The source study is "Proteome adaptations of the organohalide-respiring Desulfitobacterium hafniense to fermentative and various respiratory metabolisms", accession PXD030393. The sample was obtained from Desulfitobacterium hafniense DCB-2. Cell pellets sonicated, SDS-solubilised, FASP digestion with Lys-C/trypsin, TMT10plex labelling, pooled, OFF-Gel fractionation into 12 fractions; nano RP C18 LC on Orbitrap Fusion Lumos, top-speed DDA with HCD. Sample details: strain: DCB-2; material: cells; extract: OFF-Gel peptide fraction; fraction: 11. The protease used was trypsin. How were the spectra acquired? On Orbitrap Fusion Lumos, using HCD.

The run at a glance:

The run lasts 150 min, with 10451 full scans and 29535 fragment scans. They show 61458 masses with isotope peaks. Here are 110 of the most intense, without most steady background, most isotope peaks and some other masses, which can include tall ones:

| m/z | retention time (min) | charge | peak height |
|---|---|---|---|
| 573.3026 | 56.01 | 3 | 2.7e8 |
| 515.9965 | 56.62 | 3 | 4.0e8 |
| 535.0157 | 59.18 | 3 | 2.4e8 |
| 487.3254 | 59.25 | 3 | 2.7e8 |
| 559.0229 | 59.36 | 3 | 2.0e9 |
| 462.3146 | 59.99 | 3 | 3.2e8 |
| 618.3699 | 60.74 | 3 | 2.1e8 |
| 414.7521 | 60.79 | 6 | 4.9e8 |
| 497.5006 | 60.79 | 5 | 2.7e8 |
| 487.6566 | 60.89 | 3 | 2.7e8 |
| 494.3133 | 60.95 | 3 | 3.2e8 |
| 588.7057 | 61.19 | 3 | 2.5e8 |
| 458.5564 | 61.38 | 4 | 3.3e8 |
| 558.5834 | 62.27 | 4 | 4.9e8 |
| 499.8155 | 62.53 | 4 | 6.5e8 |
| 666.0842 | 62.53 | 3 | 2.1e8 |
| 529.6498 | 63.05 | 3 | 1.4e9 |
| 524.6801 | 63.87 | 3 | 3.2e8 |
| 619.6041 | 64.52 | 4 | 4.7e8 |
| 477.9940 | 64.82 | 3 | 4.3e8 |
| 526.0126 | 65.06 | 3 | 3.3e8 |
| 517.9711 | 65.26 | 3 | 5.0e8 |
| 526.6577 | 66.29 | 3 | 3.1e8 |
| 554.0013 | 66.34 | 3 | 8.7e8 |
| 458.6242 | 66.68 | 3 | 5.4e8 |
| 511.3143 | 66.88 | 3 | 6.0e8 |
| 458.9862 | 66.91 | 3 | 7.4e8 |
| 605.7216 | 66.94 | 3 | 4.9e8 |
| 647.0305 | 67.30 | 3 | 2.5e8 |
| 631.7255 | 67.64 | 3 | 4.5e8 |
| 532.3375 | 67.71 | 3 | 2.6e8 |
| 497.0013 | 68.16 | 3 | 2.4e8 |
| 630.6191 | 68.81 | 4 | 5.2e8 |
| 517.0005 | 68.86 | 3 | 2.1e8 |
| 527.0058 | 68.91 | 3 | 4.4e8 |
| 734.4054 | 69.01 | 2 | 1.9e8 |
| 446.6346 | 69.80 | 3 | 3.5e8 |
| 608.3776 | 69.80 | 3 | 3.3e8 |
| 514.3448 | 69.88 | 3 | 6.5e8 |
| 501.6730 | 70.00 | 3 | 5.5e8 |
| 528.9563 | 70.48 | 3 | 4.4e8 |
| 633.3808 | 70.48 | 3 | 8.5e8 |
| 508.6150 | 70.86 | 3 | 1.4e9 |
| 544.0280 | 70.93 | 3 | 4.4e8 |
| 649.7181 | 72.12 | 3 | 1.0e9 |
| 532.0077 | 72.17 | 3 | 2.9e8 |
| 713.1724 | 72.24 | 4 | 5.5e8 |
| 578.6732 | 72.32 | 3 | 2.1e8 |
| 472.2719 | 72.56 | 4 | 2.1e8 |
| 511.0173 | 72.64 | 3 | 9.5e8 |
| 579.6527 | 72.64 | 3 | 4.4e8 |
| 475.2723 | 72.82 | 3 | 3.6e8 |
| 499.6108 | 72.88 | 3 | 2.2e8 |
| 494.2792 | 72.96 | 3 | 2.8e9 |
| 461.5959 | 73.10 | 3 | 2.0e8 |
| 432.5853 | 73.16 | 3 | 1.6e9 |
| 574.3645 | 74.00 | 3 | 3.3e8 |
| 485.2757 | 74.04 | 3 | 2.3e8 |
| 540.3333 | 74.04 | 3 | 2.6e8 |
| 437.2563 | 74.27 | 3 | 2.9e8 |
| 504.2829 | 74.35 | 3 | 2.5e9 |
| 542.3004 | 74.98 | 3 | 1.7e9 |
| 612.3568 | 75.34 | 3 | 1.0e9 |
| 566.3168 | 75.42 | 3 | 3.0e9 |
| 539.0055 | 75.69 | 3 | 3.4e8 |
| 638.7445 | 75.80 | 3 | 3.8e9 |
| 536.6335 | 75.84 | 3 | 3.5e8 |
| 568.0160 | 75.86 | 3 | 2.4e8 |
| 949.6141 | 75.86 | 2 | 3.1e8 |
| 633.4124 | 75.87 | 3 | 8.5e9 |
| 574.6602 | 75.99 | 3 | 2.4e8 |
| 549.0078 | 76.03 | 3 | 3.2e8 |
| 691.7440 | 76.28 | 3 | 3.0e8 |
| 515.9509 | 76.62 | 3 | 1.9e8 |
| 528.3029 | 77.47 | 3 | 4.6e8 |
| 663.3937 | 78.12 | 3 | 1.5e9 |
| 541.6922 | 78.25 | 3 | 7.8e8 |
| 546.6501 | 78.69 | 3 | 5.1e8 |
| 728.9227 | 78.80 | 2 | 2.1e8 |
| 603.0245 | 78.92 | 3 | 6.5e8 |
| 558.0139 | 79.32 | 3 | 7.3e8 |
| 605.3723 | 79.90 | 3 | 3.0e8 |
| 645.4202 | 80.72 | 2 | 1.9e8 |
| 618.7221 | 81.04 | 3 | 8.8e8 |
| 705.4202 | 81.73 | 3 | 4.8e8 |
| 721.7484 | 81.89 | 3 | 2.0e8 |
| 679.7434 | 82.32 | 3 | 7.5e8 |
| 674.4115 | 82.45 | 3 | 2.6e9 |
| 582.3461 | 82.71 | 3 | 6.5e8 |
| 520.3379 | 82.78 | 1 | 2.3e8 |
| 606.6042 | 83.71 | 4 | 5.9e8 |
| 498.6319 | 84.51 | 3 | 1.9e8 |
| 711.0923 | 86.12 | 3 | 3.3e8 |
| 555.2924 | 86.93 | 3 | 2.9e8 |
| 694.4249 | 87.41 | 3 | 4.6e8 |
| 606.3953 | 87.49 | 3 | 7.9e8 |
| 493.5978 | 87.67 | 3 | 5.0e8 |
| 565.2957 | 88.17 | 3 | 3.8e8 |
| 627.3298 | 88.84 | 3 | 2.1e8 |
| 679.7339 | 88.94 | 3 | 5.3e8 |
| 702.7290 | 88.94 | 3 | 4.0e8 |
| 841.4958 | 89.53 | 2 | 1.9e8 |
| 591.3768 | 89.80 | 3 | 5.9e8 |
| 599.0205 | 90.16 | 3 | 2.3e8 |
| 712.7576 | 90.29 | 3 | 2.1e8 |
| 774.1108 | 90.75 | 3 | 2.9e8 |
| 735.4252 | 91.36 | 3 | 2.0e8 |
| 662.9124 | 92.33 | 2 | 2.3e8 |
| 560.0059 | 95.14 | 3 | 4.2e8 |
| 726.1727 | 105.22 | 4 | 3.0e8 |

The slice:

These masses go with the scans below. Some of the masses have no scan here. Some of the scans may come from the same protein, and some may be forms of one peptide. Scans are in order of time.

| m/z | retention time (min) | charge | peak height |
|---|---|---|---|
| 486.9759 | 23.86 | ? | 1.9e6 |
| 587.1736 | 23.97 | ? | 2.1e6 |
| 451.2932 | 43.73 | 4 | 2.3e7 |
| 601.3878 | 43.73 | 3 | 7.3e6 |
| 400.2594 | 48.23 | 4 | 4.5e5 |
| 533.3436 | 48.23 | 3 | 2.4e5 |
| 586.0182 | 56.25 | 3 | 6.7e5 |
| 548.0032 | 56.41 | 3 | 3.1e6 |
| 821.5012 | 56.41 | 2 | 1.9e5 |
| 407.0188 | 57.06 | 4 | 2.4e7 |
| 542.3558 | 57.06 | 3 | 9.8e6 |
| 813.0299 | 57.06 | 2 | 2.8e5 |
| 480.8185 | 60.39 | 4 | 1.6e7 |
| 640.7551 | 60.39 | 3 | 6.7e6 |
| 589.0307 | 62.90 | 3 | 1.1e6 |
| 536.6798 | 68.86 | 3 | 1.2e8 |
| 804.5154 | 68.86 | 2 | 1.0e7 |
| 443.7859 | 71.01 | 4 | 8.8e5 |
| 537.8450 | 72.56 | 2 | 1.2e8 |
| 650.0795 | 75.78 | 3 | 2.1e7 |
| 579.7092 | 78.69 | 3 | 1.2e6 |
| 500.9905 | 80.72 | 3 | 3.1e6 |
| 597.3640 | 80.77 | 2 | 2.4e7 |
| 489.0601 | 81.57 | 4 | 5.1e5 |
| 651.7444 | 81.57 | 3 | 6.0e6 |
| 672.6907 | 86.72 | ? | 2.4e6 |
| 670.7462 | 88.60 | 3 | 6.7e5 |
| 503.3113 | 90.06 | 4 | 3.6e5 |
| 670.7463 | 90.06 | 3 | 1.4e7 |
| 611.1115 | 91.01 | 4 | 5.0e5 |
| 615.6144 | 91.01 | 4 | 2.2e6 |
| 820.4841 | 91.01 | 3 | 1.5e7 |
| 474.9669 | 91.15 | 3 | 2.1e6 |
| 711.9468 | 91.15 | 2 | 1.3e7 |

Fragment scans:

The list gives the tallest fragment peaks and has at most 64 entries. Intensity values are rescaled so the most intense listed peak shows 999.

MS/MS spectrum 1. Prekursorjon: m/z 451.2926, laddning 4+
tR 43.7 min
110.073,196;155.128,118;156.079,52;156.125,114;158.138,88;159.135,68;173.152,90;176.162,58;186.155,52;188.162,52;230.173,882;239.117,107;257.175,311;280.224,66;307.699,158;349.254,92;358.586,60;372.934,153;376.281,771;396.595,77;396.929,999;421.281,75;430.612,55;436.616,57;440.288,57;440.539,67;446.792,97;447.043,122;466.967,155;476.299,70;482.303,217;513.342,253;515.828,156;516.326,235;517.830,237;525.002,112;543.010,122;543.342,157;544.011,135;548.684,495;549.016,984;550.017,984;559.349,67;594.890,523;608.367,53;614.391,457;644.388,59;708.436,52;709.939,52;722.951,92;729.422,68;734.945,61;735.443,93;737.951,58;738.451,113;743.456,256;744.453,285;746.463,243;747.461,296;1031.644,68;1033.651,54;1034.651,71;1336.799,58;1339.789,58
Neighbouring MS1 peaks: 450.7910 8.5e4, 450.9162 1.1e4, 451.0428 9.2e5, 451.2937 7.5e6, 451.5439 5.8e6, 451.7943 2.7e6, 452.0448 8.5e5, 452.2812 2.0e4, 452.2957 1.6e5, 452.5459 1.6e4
What each peak is: y1+ +K(tmt) 376.28, y2+ +H 513.34, y2++ 257.18, y3+ +T 614.39, y3++ 307.70, y4+ +D 729.42, y6++ +K(tmt)E 608.37, b3+++ +(tmt)-K(tmt)K(tmt)E 358.59, b4++ +D 594.89, b4+++ 396.93, b5+++ +T 430.61, b6+++ +H 476.30, p-H2O++++ 446.79, p-NH3++++ 447.04, immonium H 110.07, cleaved tag 230.17
Shortlist:
1. (tmt)-K(tmt)K(tmt)EDTHK(tmt) [0.95]

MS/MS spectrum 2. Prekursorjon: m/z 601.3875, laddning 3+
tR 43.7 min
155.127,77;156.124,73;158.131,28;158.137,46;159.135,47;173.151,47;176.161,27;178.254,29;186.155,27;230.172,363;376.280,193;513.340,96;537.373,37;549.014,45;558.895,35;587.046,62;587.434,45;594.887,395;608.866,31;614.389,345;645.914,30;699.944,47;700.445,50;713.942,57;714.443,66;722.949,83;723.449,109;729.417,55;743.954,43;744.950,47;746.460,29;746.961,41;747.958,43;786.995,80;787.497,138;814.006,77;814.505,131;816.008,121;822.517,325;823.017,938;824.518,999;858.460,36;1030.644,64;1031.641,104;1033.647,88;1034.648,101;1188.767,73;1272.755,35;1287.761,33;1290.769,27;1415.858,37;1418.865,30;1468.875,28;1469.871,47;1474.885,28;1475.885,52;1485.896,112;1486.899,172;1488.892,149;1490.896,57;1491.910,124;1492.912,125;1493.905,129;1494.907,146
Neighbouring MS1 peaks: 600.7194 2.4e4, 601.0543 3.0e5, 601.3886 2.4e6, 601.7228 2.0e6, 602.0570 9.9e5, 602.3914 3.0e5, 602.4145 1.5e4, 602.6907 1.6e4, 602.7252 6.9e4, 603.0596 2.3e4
The same neutral mass as scan 1, at another charge and at about the same time. Shared peaks include scan 1's b4++, y1+, y2+, y3+ and y4+.
What each peak is: y1+ +K(tmt) 376.28, y2+ +H 513.34, y3+ +T 614.39, y4+ +D 729.42, y5+ +E 858.46, b1+ +(tmt)-K(tmt) 587.43, b3++ +K(tmt)E 537.37, b4+ +D 1188.77, b4++ 594.89, b6++ +TH 713.94, cleaved tag 230.17, b6++ isotope 714.44
Shortlist:
1. (tmt)-K(tmt)K(tmt)EDTHK(tmt) [0.99]

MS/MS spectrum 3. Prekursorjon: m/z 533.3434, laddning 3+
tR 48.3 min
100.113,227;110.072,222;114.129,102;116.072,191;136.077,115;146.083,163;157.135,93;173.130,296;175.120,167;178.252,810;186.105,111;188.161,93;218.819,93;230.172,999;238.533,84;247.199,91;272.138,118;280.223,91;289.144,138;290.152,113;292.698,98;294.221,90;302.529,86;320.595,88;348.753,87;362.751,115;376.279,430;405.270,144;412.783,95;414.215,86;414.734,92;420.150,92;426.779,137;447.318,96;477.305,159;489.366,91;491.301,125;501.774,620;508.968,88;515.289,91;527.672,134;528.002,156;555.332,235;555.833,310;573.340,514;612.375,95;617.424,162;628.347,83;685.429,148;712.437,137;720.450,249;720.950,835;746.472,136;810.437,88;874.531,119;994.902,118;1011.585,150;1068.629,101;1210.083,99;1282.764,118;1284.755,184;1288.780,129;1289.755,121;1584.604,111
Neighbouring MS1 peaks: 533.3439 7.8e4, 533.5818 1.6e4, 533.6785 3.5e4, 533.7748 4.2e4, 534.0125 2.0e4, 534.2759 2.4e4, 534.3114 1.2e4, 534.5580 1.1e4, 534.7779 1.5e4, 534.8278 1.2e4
What each peak is: y1+ +K(tmt) 376.28, y2+ +L 489.37, y3+ +Q 617.42, y4+ +E 746.47, y5+ +Q 874.53, y6+ +H 1011.59, b1++ +(tmt)-K(tmt) 294.22, b2++ +H 362.75, b3++ +Q 426.78, b4++ +E 491.30, b5++ +Q 555.33, p-NH3+++ 527.67, immonium H 110.07, cleaved tag 230.17, p-NH3+++ isotope 528.00, b5++ isotope 555.83
Shortlist:
1. (tmt)-K(tmt)HQEQLK(tmt) [0.99]

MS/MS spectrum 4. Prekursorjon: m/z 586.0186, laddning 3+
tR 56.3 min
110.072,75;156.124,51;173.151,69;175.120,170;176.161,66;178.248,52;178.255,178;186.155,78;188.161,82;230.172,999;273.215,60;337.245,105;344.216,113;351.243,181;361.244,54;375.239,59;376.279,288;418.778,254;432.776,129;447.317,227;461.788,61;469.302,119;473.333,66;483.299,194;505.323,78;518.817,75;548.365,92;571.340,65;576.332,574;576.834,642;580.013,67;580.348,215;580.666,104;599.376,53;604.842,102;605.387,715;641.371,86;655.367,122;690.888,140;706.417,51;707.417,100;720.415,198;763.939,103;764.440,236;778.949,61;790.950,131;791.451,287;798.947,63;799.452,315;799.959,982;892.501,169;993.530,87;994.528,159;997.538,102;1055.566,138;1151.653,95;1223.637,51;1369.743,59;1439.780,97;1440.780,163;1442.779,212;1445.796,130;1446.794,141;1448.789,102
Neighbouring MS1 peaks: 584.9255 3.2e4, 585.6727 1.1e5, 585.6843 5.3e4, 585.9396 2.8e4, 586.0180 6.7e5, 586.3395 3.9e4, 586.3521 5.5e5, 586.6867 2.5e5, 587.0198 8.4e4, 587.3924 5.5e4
What each peak is: y1+ +K(tmt) 376.28, y2+ +A 447.32, y3+ +T 548.37, y4+ +G 605.39, y5+ +D 720.42, y6+ +A 791.45, y7+ +T 892.50, y8+ +Y 1055.57, b1+ +(tmt)-N 344.22, b2++ +K(tmt) 351.24, b3++ +Y 432.78, b4++ +T 483.30, b5++ +A 518.82, b6+ +D 1151.65, b6++ 576.33, b7++ +G 604.84, b8++ +T 655.37, b9++ +A 690.89, p-H2O+++ 580.01, cleaved tag 230.17, b6++ isotope 576.83
Shortlist:
1. (tmt)-NK(tmt)YTADGTAK(tmt) [0.99]

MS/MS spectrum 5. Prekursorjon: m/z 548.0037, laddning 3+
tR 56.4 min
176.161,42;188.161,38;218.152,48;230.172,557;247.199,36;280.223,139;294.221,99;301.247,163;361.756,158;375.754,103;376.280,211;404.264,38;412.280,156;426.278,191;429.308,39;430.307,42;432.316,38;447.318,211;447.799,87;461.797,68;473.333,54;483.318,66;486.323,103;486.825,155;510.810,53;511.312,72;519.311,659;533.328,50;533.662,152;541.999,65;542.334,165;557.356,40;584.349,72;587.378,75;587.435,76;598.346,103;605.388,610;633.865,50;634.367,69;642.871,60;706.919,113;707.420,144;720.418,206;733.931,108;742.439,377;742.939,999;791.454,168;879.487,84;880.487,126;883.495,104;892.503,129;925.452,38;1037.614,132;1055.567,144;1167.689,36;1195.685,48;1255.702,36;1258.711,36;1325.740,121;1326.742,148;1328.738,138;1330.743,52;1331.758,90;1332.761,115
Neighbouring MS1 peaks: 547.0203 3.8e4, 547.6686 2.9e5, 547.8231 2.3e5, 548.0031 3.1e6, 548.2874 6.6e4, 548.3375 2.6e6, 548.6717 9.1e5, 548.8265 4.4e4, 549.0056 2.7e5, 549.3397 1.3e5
Relative to scan 4, the neutral mass is about 114.04 Da lighter. Shared peaks include that scan's y1+, y2+, y4+, y5+, y6+, y7+ and y8+. Shifted by that mass, divided by the ion's charge: that scan's b2++ to 294.22 (b1++ here), b3++ to 375.75 (b2++ here), b4++ to 426.28 (b3++ here), b5++ to 461.80 (b4++ here), b6+ to 1037.61 (b5+ here).
What each peak is: y1+ +K(tmt) 376.28, y2+ +A 447.32, y4+ +GT 605.39, y5+ +D 720.42, y6+ +A 791.45, y7+ +T 892.50, y8+ +Y 1055.57, b1+ +(tmt)-K(tmt) 587.44, b1++ 294.22, b2++ +Y 375.75, b3++ +T 426.28, b4++ +A 461.80, b5+ +D 1037.61, b5++ 519.31, b7+ +GT 1195.69, b7++ 598.35, b8++ +A 633.87, y2-H2O+ 429.31, y4-H2O+ 587.38, a7+ 1167.69, p-H2O+++ 542.00, cleaved tag 230.17, b8++ isotope 634.37
Shortlist:
1. (tmt)-K(tmt)YTADGTAK(tmt) [0.99]

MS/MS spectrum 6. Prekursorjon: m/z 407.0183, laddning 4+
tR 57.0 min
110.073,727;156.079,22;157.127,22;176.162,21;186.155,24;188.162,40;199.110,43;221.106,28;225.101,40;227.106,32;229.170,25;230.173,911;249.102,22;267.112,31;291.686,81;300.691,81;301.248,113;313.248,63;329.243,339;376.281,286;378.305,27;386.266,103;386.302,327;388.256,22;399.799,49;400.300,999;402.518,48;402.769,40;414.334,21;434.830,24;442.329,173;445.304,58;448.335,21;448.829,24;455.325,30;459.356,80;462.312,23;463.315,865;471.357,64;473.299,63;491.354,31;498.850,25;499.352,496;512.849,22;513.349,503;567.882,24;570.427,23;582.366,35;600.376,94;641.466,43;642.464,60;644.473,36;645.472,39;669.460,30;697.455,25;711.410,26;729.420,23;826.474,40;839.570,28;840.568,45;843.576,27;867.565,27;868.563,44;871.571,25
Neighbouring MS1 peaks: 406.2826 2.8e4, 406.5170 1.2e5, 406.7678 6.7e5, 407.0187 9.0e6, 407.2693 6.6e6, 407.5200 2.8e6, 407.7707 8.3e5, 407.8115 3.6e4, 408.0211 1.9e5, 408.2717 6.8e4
What each peak is: y1+ +K(tmt) 376.28, y2+ +S 463.32, y3+ +H 600.38, y3++ 300.69, y4+ +E 729.42, y5+ +P 826.47, b1+ +(tmt)-V 329.24, b2+ +L 442.33, b3++ +K(tmt) 400.30, b4++ +P 448.83, b5++ +E 513.35, b6+++ +H 388.26, y2-H2O+ 445.30, y3-H2O+ 582.37, y3-H2O++ 291.69, y4-H2O+ 711.41, a1+ 301.25, a2+ 414.33, p-H2O++++ 402.52, int. PE-CO 199.11, int. HS 225.10, int. PE 227.11, int. EH-H2O 249.10, int. EH 267.11, int. K(tmt)P 455.33, int. LK(tmt) 471.36, int. LK(tmt)PE 697.46, immonium H 110.07, cleaved tag 230.17, p-H2O++++ isotope 402.77
Shortlist:
1. (tmt)-VLK(tmt)PEHSK(tmt) [0.99]

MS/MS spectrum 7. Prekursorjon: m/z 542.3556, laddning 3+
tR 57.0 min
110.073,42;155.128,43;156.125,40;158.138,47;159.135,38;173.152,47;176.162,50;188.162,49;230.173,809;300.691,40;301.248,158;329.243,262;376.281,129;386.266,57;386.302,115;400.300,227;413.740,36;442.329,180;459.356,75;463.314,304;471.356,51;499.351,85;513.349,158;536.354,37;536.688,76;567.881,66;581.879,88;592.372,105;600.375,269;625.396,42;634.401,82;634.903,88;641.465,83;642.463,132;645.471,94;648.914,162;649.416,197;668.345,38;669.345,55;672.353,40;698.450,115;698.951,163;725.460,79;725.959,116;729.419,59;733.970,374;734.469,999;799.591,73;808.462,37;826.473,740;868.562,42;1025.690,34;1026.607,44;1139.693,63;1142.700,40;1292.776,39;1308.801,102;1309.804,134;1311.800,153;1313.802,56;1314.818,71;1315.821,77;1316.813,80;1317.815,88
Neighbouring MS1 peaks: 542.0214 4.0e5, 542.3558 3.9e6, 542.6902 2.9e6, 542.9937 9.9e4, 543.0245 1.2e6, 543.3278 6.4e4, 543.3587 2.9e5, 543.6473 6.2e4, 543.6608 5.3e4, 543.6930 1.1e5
Same neutral mass as scan 6, in a different charge state and at about the same time. The peaks in common include scan 6's b3++, b5++, y1+, y2+, y3+, y3++, y4+ and y5+.
What each peak is: y1+ +K(tmt) 376.28, y2+ +S 463.31, y3+ +H 600.38, y3++ 300.69, y4+ +E 729.42, y5+ +P 826.47, y5++ 413.74, y6++ +K(tmt) 592.37, y7++ +L 648.91, b1+ +(tmt)-V 329.24, b2+ +L 442.33, b3+ +K(tmt) 799.59, b3++ 400.30, b5+ +PE 1025.69, b5++ 513.35, b6++ +H 581.88, b7++ +S 625.40, y5-H2O+ 808.46, a1+ 301.25, p-H2O+++ 536.35, immonium H 110.07, cleaved tag 230.17, y7++ isotope 649.42
Shortlist:
1. (tmt)-VLK(tmt)PEHSK(tmt) [0.99]

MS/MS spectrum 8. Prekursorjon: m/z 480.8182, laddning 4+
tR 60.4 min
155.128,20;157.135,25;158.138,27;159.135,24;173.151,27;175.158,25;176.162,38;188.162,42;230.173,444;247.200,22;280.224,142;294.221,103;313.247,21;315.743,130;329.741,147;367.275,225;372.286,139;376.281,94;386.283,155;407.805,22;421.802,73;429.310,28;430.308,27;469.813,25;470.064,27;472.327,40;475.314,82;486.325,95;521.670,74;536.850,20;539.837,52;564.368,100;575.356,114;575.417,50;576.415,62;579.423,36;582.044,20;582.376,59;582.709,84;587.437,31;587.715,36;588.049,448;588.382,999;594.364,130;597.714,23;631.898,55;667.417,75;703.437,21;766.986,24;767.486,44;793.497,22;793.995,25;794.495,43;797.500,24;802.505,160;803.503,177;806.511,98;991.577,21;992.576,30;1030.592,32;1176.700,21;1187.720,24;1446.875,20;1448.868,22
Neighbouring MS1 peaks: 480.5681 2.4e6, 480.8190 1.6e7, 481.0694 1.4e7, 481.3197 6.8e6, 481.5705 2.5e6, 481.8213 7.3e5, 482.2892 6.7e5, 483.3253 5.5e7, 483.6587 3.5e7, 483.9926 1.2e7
What each peak is: y1+ +K(tmt) 376.28, y2++ +K(tmt) 367.28, y4++ +TD 475.31, y5++ +E 539.84, y6++ +A 575.36, y7++ +L 631.90, y8++ +A 667.42, b1+ +(tmt)-K(tmt) 587.44, b1++ 294.22, b2++ +A 329.74, b3++ +L 386.28, b4++ +A 421.80, b5++ +E 486.33, b6++ +T 536.85, b7+ +D 1187.72, b7++ 594.36, cleaved tag 230.17
Shortlist:
1. (tmt)-K(tmt)ALAETDK(tmt)K(tmt) [0.99]

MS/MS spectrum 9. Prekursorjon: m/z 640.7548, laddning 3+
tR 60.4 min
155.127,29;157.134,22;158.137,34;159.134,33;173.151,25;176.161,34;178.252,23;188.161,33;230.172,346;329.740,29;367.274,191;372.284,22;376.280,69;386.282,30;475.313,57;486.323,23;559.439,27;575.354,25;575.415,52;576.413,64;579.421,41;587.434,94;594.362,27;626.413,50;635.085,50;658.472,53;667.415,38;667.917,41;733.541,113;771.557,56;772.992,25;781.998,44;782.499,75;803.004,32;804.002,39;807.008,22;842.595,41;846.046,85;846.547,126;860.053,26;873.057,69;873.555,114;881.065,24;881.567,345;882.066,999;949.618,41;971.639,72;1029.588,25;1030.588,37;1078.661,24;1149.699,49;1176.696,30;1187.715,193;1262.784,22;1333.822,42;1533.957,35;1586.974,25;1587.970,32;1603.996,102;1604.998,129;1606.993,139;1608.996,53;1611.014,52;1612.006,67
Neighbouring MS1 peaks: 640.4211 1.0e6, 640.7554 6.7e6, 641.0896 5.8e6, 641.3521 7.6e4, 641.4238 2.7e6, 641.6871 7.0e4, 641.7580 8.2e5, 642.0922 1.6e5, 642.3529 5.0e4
Same neutral mass as scan 8, in a different charge state and at about the same time. Recurring here: that scan's b5++, b7+, b7++, y1+, y2++, y4++, y6++ and y8++.
What each peak is: y1+ +K(tmt) 376.28, y2+ +K(tmt) 733.54, y2++ 367.27, y4+ +TD 949.62, y4++ 475.31, y5+ +E 1078.66, y6+ +A 1149.70, y6++ 575.35, y7+ +L 1262.78, y8+ +A 1333.82, y8++ 667.42, b1+ +(tmt)-K(tmt) 587.43, b2+ +A 658.47, b2++ 329.74, b3+ +L 771.56, b3++ 386.28, b4+ +A 842.60, b5+ +E 971.64, b5++ 486.32, b7+ +TD 1187.72, b7++ 594.36, b8++ +K(tmt) 772.99, a1+ 559.44, p-NH3+++ 635.09, cleaved tag 230.17, y8++ isotope 667.92
Shortlist:
1. (tmt)-K(tmt)ALAETDK(tmt)K(tmt) [0.99]

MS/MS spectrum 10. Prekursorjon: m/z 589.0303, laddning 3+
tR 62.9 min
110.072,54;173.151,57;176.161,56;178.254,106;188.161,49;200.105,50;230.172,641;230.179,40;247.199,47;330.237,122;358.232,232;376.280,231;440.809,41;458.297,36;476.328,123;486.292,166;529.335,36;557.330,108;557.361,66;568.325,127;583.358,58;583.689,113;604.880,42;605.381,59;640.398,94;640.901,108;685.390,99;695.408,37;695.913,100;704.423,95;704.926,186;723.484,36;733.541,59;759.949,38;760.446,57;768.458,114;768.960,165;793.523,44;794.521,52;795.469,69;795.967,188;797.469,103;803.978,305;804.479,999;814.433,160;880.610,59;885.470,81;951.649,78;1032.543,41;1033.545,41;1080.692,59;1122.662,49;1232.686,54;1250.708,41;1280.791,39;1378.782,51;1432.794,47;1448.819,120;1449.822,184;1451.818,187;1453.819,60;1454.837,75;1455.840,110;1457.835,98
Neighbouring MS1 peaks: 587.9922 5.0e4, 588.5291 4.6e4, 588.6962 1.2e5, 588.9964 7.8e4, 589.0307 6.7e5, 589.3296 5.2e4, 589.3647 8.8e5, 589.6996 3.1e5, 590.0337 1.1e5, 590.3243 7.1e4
What each peak is: y1+ +K(tmt) 376.28, y2+ +K(tmt) 733.54, y3+ +F 880.61, y3++ 440.81, y4+ +A 951.65, y4++ 476.33, y5+ +E 1080.69, y6++ +Q 604.88, y7++ +A 640.40, y8++ +Q 704.42, b1+ +(tmt)-Q 358.23, b2+ +Q 486.29, b3+ +A 557.33, b4+ +Q 685.39, b5+ +E 814.43, b6+ +A 885.47, b7+ +F 1032.54, b8++ +K(tmt) 695.41, y8-NH3++ 695.91, a1+ 330.24, a2+ 458.30, a3+ 529.34, p-NH3+++ 583.36, cleaved tag 230.17, p-NH3+++ isotope 583.69, y6++ isotope 605.38, y7++ isotope 640.90, b7+ isotope 1033.55
Shortlist:
1. (tmt)-QQAQEAFK(tmt)K(tmt) [0.99]

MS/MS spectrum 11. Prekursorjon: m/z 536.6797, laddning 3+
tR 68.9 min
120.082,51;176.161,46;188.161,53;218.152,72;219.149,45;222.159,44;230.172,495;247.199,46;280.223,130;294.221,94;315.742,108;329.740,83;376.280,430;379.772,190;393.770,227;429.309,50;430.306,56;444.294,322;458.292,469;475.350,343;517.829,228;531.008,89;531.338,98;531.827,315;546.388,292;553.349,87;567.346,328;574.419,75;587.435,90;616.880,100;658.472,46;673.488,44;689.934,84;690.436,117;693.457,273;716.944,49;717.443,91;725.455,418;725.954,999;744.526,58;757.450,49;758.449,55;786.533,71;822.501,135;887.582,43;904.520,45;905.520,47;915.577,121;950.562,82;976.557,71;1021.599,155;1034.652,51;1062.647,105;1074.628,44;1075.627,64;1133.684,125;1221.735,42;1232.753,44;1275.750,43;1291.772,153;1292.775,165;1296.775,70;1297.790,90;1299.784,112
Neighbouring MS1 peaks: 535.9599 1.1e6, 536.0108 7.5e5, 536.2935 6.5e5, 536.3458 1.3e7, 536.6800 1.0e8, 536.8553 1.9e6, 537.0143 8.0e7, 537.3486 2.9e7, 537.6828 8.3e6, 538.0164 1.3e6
What each peak is: y1+ +K(tmt) 376.28, y2+ +V 475.35, y3+ +A 546.39, y4+ +F 693.46, y5+ +E 822.50, y6+ +Q 950.56, y7+ +A 1021.60, b1+ +(tmt)-K(tmt) 587.44, b1++ 294.22, b2+ +A 658.47, b2++ 329.74, b3+ +Q 786.53, b3++ 393.77, b4+ +E 915.58, b4++ 458.29, b5+ +F 1062.65, b5++ 531.83, b6+ +A 1133.68, b6++ 567.35, b7+ +V 1232.75, b7++ 616.88, a4+ 887.58, a5+ 1034.65, p-NH3+++ 531.01, immonium F 120.08, cleaved tag 230.17, p-NH3+++ isotope 531.34
Shortlist:
1. (tmt)-K(tmt)AQEFAVK(tmt) [0.99]

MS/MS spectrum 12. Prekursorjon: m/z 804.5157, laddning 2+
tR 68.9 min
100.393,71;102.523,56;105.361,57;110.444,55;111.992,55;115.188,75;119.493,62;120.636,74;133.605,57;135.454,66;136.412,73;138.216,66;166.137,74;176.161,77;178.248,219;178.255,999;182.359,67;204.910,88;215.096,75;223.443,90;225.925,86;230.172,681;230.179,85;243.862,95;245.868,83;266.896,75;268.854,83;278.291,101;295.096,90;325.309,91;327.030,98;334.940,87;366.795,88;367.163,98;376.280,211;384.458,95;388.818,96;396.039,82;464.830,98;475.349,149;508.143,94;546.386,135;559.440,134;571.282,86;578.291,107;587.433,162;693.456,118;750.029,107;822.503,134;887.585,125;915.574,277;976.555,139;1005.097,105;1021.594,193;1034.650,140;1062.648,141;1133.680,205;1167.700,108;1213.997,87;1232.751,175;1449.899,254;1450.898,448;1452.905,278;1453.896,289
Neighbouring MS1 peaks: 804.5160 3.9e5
The same neutral mass as scan 11, in a different charge state and at about the same time. Shared peaks include scan 11's b6+, b7+, y1+, y2+, y3+, y4+, y5+ and y7+.
What each peak is: y1+ +K(tmt) 376.28, y2+ +V 475.35, y3+ +A 546.39, y4+ +F 693.46, y5+ +E 822.50, y7+ +AQ 1021.59, b1+ +(tmt)-K(tmt) 587.43, b4+ +AQE 915.57, b5+ +F 1062.65, b6+ +A 1133.68, b7+ +V 1232.75, a1+ 559.44, a4+ 887.59, a5+ 1034.65, cleaved tag 230.17
Shortlist:
1. (tmt)-K(tmt)AQEFAVK(tmt) [0.99]

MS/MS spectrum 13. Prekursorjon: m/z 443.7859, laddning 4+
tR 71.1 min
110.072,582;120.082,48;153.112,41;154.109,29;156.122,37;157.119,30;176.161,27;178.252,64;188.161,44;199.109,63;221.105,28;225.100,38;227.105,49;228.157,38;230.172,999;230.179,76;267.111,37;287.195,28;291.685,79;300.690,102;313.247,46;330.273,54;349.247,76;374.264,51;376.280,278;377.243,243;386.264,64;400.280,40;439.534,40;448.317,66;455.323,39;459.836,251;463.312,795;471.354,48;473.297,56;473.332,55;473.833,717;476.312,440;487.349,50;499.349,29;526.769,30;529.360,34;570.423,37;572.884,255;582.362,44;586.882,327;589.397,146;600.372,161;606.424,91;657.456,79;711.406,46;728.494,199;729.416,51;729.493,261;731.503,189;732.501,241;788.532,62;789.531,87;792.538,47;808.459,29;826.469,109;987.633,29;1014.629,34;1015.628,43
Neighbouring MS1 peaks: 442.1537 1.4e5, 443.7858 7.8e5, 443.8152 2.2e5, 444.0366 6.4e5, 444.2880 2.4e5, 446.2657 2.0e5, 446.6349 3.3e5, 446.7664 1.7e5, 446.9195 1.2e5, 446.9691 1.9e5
Compared with scan 7, this peptide measures about 147.07 Da heavier. Shared peaks include scan 7's y1+, y2+, y3+, y3++, y4+ and y5+. Shifted by that mass, divided by the ion's charge: scan 7's b1+ to 476.31 (b2+ here), b2+ to 589.40 (b3+ here), b3++ to 473.83 (b4++ here), b5++ to 586.88 (b6++ here).
What each peak is: y1+ +K(tmt) 376.28, y2+ +S 463.31, y3+ +H 600.37, y3++ 300.69, y4+ +E 729.42, y5+ +P 826.47, b1+ +(tmt)-F 377.24, b2+ +V 476.31, b3+ +L 589.40, b4++ +K(tmt) 473.83, b6++ +PE 586.88, y3-H2O+ 582.36, y3-H2O++ 291.69, y4-H2O+ 711.41, y5-H2O+ 808.46, a1+ 349.25, a2+ 448.32, p-NH3++++ 439.53, int. PE-CO 199.11, int. HS 225.10, int. PE 227.11, int. EH 267.11, int. K(tmt)P 455.32, int. LK(tmt) 471.35, int. VLK(tmt) 570.42, immonium H 110.07, immonium F 120.08, cleaved tag 230.17
Shortlist:
1. (tmt)-FVLK(tmt)PEHSK(tmt) [0.99]

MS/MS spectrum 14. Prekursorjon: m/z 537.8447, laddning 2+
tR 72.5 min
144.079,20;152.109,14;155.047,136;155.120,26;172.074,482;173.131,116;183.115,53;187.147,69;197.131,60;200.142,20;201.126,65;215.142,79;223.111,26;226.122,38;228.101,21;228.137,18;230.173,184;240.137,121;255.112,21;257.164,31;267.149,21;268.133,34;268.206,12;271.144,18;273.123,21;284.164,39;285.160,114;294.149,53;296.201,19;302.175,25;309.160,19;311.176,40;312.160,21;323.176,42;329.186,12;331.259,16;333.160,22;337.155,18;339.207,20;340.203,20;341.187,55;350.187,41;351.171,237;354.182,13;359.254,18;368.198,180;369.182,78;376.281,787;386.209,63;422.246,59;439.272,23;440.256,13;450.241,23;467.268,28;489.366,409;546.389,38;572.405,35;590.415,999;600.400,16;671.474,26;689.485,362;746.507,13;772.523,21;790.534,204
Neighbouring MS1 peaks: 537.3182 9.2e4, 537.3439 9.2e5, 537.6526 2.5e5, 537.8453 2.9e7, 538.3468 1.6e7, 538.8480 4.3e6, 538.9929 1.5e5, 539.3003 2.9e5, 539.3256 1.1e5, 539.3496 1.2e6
What each peak is: y1+ +K(tmt) 376.28, y2+ +I 489.37, y3+ +T 590.42, y4+ +V 689.49, y5+ +T 790.53, b2+ +GN 172.07, b3+ +L 285.16, b4+ +T 386.21, y1-NH3+ 359.25, y3-H2O+ 572.41, y4-H2O+ 671.47, y5-H2O+ 772.52, b2-NH3+ 155.05, b3-H2O+ 267.15, b3-NH3+ 268.13, b4-H2O+ 368.20, b4-NH3+ 369.18, b5-H2O+ 467.27, a2+ 144.08, a3+ 257.16, int. TV-CO 173.13, int. TV-H2O 183.12, int. LT-CO 187.15, int. LT-H2O 197.13, int. NL-CO 200.14, int. TV 201.13, int. LT 215.14, int. NL 228.14, int. TVT-H2O 284.16, int. TVT 302.18, int. NLT-H2O 311.18, int. NLT 329.19, cleaved tag 230.17
Shortlist:
1. GNLTVTIK(tmt) [0.99]

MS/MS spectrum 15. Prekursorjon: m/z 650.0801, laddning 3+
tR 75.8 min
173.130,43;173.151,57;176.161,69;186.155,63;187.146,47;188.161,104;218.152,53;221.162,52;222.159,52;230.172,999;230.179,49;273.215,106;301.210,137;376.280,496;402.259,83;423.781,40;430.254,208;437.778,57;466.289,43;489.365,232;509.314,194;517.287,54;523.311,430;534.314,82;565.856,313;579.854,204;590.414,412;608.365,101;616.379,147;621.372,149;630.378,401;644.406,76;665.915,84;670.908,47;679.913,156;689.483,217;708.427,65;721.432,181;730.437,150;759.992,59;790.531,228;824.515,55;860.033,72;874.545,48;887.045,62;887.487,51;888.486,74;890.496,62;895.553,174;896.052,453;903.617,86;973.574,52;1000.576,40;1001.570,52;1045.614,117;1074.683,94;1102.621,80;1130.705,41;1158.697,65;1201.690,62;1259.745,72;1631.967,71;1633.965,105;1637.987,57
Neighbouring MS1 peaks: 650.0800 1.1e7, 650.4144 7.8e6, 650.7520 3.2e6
Against scan 14, this peptide measures about 873.54 Da heavier. Recurring here: scan 14's y1+, y2+, y3+, y4+ and y5+. Moved by the same mass: scan 14's b2+ to 1045.61 (b6+ here), b3+ to 1158.70 (b7+ here), b4+ to 1259.75 (b8+ here).
What each peak is: y1+ +K(tmt) 376.28, y2+ +I 489.37, y3+ +T 590.41, y4+ +V 689.48, y5+ +T 790.53, y6+ +L 903.62, y8+ +GN 1074.68, y10++ +SK(tmt) 759.99, y11++ +E 824.52, b1+ +(tmt)-A 301.21, b2+ +E 430.25, b3+ +S 517.29, b4+ +K(tmt) 874.55, b4++ 437.78, b5++ +G 466.29, b6+ +N 1045.61, b6++ 523.31, b7+ +L 1158.70, b7++ 579.85, b8+ +T 1259.75, b8++ 630.38, b9++ +V 679.91, b10++ +T 730.44, b8-H2O++ 621.37, b9-H2O++ 670.91, b10-H2O++ 721.43, a1+ 273.22, a2+ 402.26, a7+ 1130.71, p-NH3+++ 644.41, cleaved tag 230.17
Shortlist:
1. (tmt)-AESK(tmt)GNLTVTIK(tmt) [0.99]

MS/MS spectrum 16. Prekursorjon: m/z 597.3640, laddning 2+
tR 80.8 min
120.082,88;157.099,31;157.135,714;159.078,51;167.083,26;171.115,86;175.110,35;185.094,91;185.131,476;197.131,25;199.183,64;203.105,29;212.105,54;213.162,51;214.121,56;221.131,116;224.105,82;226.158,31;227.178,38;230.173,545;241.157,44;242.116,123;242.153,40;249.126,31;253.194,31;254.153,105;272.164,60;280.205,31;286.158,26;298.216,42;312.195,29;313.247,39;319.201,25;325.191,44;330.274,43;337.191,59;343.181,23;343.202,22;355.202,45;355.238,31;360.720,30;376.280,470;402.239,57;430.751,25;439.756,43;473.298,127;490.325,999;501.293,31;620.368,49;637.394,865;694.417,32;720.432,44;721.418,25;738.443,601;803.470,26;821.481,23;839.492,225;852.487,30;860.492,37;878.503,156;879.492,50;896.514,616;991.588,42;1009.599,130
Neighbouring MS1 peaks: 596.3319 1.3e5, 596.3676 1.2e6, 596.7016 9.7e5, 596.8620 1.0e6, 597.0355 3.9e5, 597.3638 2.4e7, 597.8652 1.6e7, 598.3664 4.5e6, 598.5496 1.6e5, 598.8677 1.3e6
What each peak is: y1+ +K(tmt) 376.28, y2+ +N 490.33, y3+ +F 637.39, y4+ +T 738.44, y5+ +T 839.49, y6+ +G 896.51, y7+ +L 1009.60, b2+ +AL 185.13, b3+ +L 298.22, b4+ +G 355.24, y2-NH3+ 473.30, y3-NH3+ 620.37, y4-H2O+ 720.43, y4-NH3+ 721.42, y4-H2O++ 360.72, y5-H2O+ 821.48, y6-H2O+ 878.50, y6-NH3+ 879.49, y6-H2O++ 439.76, y7-H2O+ 991.59, b3-H2O+ 280.21, a2+ 157.14, int. GT 159.08, int. LG 171.12, int. TT-CO 175.11, int. TT-H2O 185.09, int. LL-CO 199.18, int. TT 203.11, int. TF-CO 221.13, int. LL 227.18, int. TF 249.13, int. LGT-H2O 254.15, int. LGT 272.16, immonium F 120.08, cleaved tag 230.17
Shortlist:
1. ALLGTTFNK(tmt) [0.99]

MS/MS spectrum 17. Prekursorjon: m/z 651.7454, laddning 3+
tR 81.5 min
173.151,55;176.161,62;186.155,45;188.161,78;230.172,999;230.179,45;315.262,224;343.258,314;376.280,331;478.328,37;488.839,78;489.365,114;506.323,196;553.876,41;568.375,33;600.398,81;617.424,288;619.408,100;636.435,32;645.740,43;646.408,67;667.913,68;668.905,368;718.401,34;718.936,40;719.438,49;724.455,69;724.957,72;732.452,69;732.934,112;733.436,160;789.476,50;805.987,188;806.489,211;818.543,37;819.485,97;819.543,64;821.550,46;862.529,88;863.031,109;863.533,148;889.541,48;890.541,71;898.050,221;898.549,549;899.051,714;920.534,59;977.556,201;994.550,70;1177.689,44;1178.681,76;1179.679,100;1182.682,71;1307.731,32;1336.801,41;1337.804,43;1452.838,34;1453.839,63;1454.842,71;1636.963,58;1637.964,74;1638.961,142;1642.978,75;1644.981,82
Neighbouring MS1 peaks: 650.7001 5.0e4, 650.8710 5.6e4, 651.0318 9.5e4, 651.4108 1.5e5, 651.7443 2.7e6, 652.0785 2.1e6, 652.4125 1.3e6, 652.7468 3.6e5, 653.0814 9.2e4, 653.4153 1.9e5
What each peak is: y1+ +K(tmt) 376.28, y2+ +I 489.37, y3+ +Q 617.42, y4+ +D 732.45, y5+ +S 819.49, y6+ +T 920.53, y7+ +G 977.56, y8++ +K(tmt) 667.91, y9++ +L 724.46, y10++ +Y 805.99, b1+ +(tmt)-I 343.26, b2+ +Y 506.32, b3+ +L 619.41, b4++ +K(tmt) 488.84, b8+ 1336.80, b8++ 668.91, b9++ +Q 732.93, b10++ +I 789.48, y3-NH3+ 600.40, a1+ 315.26, a2+ 478.33, p-H2O+++ 645.74, cleaved tag 230.17, y9++ isotope 724.96, b9++ isotope 733.44, y10++ isotope 806.49, b8+ isotope 1337.80
Shortlist:
1. (tmt)-IYLK(tmt)GTSDQIK(tmt) [0.99]

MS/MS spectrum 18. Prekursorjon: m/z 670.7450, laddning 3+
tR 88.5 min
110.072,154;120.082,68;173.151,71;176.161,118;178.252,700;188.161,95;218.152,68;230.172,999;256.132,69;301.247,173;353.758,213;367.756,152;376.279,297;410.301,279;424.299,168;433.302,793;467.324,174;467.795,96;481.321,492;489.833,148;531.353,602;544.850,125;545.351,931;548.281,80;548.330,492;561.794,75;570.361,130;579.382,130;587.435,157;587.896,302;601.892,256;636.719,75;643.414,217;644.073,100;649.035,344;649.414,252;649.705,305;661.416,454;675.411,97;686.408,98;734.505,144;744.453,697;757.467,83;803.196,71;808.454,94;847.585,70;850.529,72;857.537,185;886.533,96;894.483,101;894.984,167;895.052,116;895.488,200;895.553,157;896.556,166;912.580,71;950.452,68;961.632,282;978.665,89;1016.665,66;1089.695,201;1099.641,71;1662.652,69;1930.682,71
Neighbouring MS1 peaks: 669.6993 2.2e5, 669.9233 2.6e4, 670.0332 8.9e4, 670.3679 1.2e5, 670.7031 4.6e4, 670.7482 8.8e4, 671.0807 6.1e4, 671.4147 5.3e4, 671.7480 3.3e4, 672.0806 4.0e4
What each peak is: y1+ +K(tmt) 376.28, y2+ +G 433.30, y3+ +D 548.33, y4+ +L 661.42, y5+ +M(ox) 808.45, b1+ +(tmt)-K(tmt) 587.44, b2+ +F 734.51, b2++ 367.76, b3+ +I 847.59, b3++ 424.30, b4+ +N 961.63, b4++ 481.32, b5+ +Q 1089.70, b5++ 545.35, b6++ +I 601.89, b7++ +M(ox) 675.41, y5-CH4SO+ 744.45, y6-CH4SO+ 857.54, y8-CH4SO+ 1099.64, p-CH4SO+++ 649.41, immonium F 120.08, cleaved tag 230.17
Shortlist:
1. (tmt)-K(tmt)FINQIM(ox)LDGK(tmt) [0.99]

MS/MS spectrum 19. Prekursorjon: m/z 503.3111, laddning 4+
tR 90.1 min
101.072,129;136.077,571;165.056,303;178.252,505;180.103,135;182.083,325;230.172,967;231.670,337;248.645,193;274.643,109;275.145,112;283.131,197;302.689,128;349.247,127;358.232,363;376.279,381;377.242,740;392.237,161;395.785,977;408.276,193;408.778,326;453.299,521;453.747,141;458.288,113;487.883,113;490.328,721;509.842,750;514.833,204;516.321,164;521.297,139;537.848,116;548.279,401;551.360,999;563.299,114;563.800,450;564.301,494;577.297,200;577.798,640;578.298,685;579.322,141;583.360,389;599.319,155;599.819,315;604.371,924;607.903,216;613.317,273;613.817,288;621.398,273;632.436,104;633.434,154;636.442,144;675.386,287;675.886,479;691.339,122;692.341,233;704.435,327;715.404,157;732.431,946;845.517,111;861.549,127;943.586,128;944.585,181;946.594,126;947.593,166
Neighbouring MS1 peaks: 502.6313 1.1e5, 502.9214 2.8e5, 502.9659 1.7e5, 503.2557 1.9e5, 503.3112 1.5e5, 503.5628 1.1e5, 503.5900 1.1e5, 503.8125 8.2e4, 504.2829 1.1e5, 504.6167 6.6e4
What each peak is: y1+ +K(tmt) 376.28, y3++ +GK(tmt) 395.79, y4++ +D 453.30, y5++ +L 509.84, y6++ +M(ox) 583.36, b1+ +(tmt)-F 377.24, b2+ +I 490.33, b3+ +N 604.37, b4+ +Q 732.43, b5+ +I 845.52, y6-CH4SO++ 551.36, b4-NH3+ 715.40, a1+ 349.25, a4+ 704.44, immonium Q 101.07, cleaved tag 230.17
Shortlist:
1. (tmt)-FINQIM(ox)LDGK(tmt)K(tmt) [0.99]

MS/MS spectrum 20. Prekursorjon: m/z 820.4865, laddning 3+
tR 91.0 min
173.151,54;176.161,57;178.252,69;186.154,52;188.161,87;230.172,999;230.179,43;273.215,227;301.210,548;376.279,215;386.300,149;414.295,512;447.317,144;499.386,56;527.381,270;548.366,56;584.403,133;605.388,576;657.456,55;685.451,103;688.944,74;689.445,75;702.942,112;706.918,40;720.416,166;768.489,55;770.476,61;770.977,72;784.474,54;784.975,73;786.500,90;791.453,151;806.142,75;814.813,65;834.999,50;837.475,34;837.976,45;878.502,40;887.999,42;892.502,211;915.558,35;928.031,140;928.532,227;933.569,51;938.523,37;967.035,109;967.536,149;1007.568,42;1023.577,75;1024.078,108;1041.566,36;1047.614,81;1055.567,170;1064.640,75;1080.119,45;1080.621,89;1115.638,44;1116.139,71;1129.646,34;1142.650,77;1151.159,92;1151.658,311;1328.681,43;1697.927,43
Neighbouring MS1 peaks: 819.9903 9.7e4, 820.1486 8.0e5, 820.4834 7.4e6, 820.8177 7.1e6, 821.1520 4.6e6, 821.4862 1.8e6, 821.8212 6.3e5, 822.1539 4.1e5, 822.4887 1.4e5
Against scan 4, this peptide measures about 703.40 Da heavier. The peaks in common include that scan's y1+, y2+, y3+, y4+, y5+, y6+, y7+ and y8+. Shifted by that mass, divided by the ion's charge: that scan's b1+ to 1047.61 (b8+ here), b2++ to 702.94 (b9++ here), b3++ to 784.47 (b10++ here), b4++ to 835.00 (b11++ here), b6++ to 928.03 (b13++ here).
What each peak is: y1+ +K(tmt) 376.28, y2+ +A 447.32, y3+ +T 548.37, y4+ +G 605.39, y5+ +D 720.42, y6+ +A 791.45, y7+ +T 892.50, y8+ +Y 1055.57, y9++ +K(tmt) 706.92, y11++ +FN 837.48, y12++ +T 888.00, y13++ +T 938.52, y14++ +G 967.04, y15++ +L 1023.58, y16++ +L 1080.12, b1+ +(tmt)-A 301.21, b2+ +L 414.30, b3+ +L 527.38, b4+ +G 584.40, b5+ +T 685.45, b6+ +T 786.50, b7+ +F 933.57, b8+ +N 1047.61, b9++ +K(tmt) 702.94, b10++ +Y 784.47, b11++ +T 835.00, b13++ +AD 928.03, b6-H2O+ 768.49, b7-H2O+ 915.56, a1+ 273.22, a2+ 386.30, a3+ 499.39, a5+ 657.46, p-NH3+++ 814.81, cleaved tag 230.17, b10++ isotope 784.98, y11++ isotope 837.98, b13++ isotope 928.53, y14++ isotope 967.54, y15++ isotope 1024.08, y16++ isotope 1080.62
Shortlist:
1. (tmt)-ALLGTTFNK(tmt)YTADGTAK(tmt) [0.99]

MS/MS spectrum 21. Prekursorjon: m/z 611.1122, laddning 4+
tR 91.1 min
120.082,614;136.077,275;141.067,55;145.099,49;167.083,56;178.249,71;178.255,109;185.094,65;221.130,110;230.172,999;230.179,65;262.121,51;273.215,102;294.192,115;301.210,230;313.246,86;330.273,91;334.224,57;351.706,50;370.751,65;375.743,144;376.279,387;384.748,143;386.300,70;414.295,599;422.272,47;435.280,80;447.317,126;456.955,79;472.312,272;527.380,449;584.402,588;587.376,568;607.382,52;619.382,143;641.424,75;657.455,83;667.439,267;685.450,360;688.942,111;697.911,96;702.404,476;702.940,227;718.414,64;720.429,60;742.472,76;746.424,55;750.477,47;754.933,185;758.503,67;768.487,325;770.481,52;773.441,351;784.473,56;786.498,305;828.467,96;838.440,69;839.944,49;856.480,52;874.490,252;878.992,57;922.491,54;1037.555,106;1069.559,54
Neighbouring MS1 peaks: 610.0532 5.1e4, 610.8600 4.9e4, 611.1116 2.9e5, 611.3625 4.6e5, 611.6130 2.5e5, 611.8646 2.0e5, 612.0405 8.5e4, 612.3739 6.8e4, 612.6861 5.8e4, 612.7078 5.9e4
Compared with scan 20, this peptide measures about 18.02 Da lighter. The peaks in common include scan 20's b3+, b4+, b5+, b6+, b9++, b10++, y1+ and y2+. Moved by the same mass: scan 20's y4+ to 587.38, y5+ to 702.40, y6+ to 773.44, y7+ to 874.49, y8+ to 1037.56.
What each peak is: y1+ +K(tmt) 376.28, y2+ +A 447.32, y4+ +GT(-h2o) 587.38, y4++ 294.19, y5+ +D 702.40, y5++ 351.71, y6+ +A 773.44, y7+ +T 874.49, y8+ +Y 1037.56, y9++ +K(tmt) 697.91, y10++ +N 754.93, y11++ +F 828.47, y12++ +T 878.99, b1+ +(tmt)-A 301.21, b2+ +L 414.30, b3+ +L 527.38, b4+ +G 584.40, b5+ +T 685.45, b6+ +T 786.50, b9++ +FNK(tmt) 702.94, b10++ +Y 784.47, y7-H2O+ 856.48, y10-NH3++ 746.42, b5-H2O+ 667.44, b6-H2O+ 768.49, a1+ 273.22, a2+ 386.30, a5+ 657.46, a6+ 758.50, int. GT(-h2o) 141.07, int. FN 262.12, int. NK(tmt) 472.31, int. FNK(tmt) 619.38, int. TFNK(tmt) 720.43, immonium F 120.08, immonium Y 136.08, cleaved tag 230.17
Shortlist:
1. (tmt)-ALLGTTFNK(tmt)YTADGT(-h2o)AK(tmt) [0.85]

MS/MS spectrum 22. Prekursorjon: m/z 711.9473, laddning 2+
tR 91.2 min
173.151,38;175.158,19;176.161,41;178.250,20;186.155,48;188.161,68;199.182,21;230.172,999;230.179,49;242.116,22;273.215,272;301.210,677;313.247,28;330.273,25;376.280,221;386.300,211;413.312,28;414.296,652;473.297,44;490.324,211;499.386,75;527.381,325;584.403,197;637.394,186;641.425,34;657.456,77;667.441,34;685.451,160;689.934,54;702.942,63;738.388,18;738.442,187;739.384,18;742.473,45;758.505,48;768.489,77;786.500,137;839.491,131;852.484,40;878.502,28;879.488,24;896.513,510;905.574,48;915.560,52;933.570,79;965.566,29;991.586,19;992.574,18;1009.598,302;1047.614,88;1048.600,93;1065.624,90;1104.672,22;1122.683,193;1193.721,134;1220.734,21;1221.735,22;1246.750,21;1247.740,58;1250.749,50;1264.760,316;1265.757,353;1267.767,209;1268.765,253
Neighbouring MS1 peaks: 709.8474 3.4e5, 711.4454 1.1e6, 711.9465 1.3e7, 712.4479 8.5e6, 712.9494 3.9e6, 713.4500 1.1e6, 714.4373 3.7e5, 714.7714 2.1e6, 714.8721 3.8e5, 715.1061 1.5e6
Relative to scan 16, the neutral mass is about 229.17 Da heavier. The peaks in common include scan 16's y1+, y2+, y3+, y4+, y5+, y6+ and y7+. Moved by the same mass: scan 16's b2+ to 414.30, b3+ to 527.38, b4+ to 584.40.
What each peak is: y1+ +K(tmt) 376.28, y2+ +N 490.32, y3+ +F 637.39, y4+ +T 738.44, y5+ +T 839.49, y6+ +G 896.51, y7+ +L 1009.60, y8+ +L 1122.68, b1+ +(tmt)-A 301.21, b2+ +L 414.30, b3+ +L 527.38, b4+ +G 584.40, b5+ +T 685.45, b6+ +T 786.50, b7+ +F 933.57, b8+ +N 1047.61, y2-NH3+ 473.30, y6-H2O+ 878.50, y6-NH3+ 879.49, y7-H2O+ 991.59, y7-NH3+ 992.57, y8-H2O+ 1104.67, b5-H2O+ 667.44, b6-H2O+ 768.49, b7-H2O+ 915.56, a1+ 273.22, a2+ 386.30, a3+ 499.39, a5+ 657.46, a6+ 758.51, a7+ 905.57, p-H2O++ 702.94, cleaved tag 230.17
Shortlist:
1. (tmt)-ALLGTTFNK(tmt) [0.99]

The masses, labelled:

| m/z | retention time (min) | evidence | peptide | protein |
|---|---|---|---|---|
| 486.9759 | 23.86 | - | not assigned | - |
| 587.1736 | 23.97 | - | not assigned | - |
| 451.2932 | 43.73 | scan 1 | (tmt)-K(tmt)K(tmt)EDTHK(tmt) | rpsG |
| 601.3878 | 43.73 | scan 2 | (tmt)-K(tmt)K(tmt)EDTHK(tmt) | rpsG |
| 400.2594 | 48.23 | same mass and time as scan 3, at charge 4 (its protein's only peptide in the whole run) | (tmt)-K(tmt)HQEQLK(tmt) | Ferredoxin (B8FUF8) (rests on one peptide) |
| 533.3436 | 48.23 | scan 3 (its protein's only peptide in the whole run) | (tmt)-K(tmt)HQEQLK(tmt) | Ferredoxin (B8FUF8) (rests on one peptide) |
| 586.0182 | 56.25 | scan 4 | (tmt)-NK(tmt)YTADGTAK(tmt) | Putative cell wall binding repeat 2-containing protein (B8FWI6) |
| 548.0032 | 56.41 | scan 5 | (tmt)-K(tmt)YTADGTAK(tmt) | Putative cell wall binding repeat 2-containing protein (B8FWI6) |
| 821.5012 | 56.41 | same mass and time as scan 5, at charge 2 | (tmt)-K(tmt)YTADGTAK(tmt) | Putative cell wall binding repeat 2-containing protein (B8FWI6) |
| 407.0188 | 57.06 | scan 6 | (tmt)-VLK(tmt)PEHSK(tmt) | Anaerobic ribonucleoside-triphosphate reductase (B8G1P5) |
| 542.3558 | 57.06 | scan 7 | (tmt)-VLK(tmt)PEHSK(tmt) | Anaerobic ribonucleoside-triphosphate reductase (B8G1P5) |
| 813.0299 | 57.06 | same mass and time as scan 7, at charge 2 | (tmt)-VLK(tmt)PEHSK(tmt) | Anaerobic ribonucleoside-triphosphate reductase (B8G1P5) |
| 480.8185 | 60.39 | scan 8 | (tmt)-K(tmt)ALAETDK(tmt)K(tmt) | Anaerobic ribonucleoside-triphosphate reductase (B8G1P5) |
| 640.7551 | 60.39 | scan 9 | (tmt)-K(tmt)ALAETDK(tmt)K(tmt) | Anaerobic ribonucleoside-triphosphate reductase (B8G1P5) |
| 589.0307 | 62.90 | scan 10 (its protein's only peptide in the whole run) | (tmt)-QQAQEAFK(tmt)K(tmt) | YdjG (B8G038) (rests on one peptide) |
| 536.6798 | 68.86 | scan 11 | (tmt)-K(tmt)AQEFAVK(tmt) | Anaerobic ribonucleoside-triphosphate reductase (B8G1P5) |
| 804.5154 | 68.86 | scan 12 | (tmt)-K(tmt)AQEFAVK(tmt) | Anaerobic ribonucleoside-triphosphate reductase (B8G1P5) |
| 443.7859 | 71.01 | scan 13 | (tmt)-FVLK(tmt)PEHSK(tmt) | Anaerobic ribonucleoside-triphosphate reductase (B8G1P5) |
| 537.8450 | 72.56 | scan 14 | GNLTVTIK(tmt) | Putative cell wall binding repeat 2-containing protein (B8FWI6) |
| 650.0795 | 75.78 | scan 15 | (tmt)-AESK(tmt)GNLTVTIK(tmt) | Putative cell wall binding repeat 2-containing protein (B8FWI6) |
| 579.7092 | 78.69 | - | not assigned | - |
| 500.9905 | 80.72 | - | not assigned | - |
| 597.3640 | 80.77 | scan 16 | ALLGTTFNK(tmt) | Putative cell wall binding repeat 2-containing protein (B8FWI6) |
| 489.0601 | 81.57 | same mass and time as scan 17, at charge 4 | (tmt)-IYLK(tmt)GTSDQIK(tmt) | Putative cell wall binding repeat 2-containing protein (B8FWI6) |
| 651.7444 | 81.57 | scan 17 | (tmt)-IYLK(tmt)GTSDQIK(tmt) | Putative cell wall binding repeat 2-containing protein (B8FWI6) |
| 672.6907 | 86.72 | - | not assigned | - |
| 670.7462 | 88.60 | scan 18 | (tmt)-K(tmt)FINQIM(ox)LDGK(tmt) | rpsG |
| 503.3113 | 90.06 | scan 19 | (tmt)-FINQIM(ox)LDGK(tmt)K(tmt) | rpsG |
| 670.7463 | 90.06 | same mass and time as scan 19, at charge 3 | (tmt)-FINQIM(ox)LDGK(tmt)K(tmt) | rpsG |
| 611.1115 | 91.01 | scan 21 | (tmt)-ALLGTTFNK(tmt)YTADGT(-h2o)AK(tmt) | Putative cell wall binding repeat 2-containing protein (B8FWI6) |
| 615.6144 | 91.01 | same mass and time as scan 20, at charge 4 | (tmt)-ALLGTTFNK(tmt)YTADGTAK(tmt) | Putative cell wall binding repeat 2-containing protein (B8FWI6) |
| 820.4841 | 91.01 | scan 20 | (tmt)-ALLGTTFNK(tmt)YTADGTAK(tmt) | Putative cell wall binding repeat 2-containing protein (B8FWI6) |
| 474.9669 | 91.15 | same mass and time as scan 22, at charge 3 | (tmt)-ALLGTTFNK(tmt) | Putative cell wall binding repeat 2-containing protein (B8FWI6) |
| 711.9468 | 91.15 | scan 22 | (tmt)-ALLGTTFNK(tmt) | Putative cell wall binding repeat 2-containing protein (B8FWI6) |

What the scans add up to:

- Scans 1, 2, 18 and 19: 3 peptides of Small ribosomal subunit protein uS7 (rpsG, B8G1W2). These scans cover residues 25-36 and 137-143 of its 156 residues.
- Scans 4, 5, 14, 15, 16, 17, 20, 21 and 22: 7 peptides of Putative cell wall binding repeat 2-containing protein (Dhaf_4483, B8FWI6). These scans cover residues 978-989 and 1035-1062 of its 1135 residues.
- Scans 6, 7, 8, 9, 11, 12 and 13: 4 peptides of Anaerobic ribonucleoside-triphosphate reductase (Dhaf_0351, B8G1P5). These scans cover residues 149-157 and 317-333 of its 789 residues.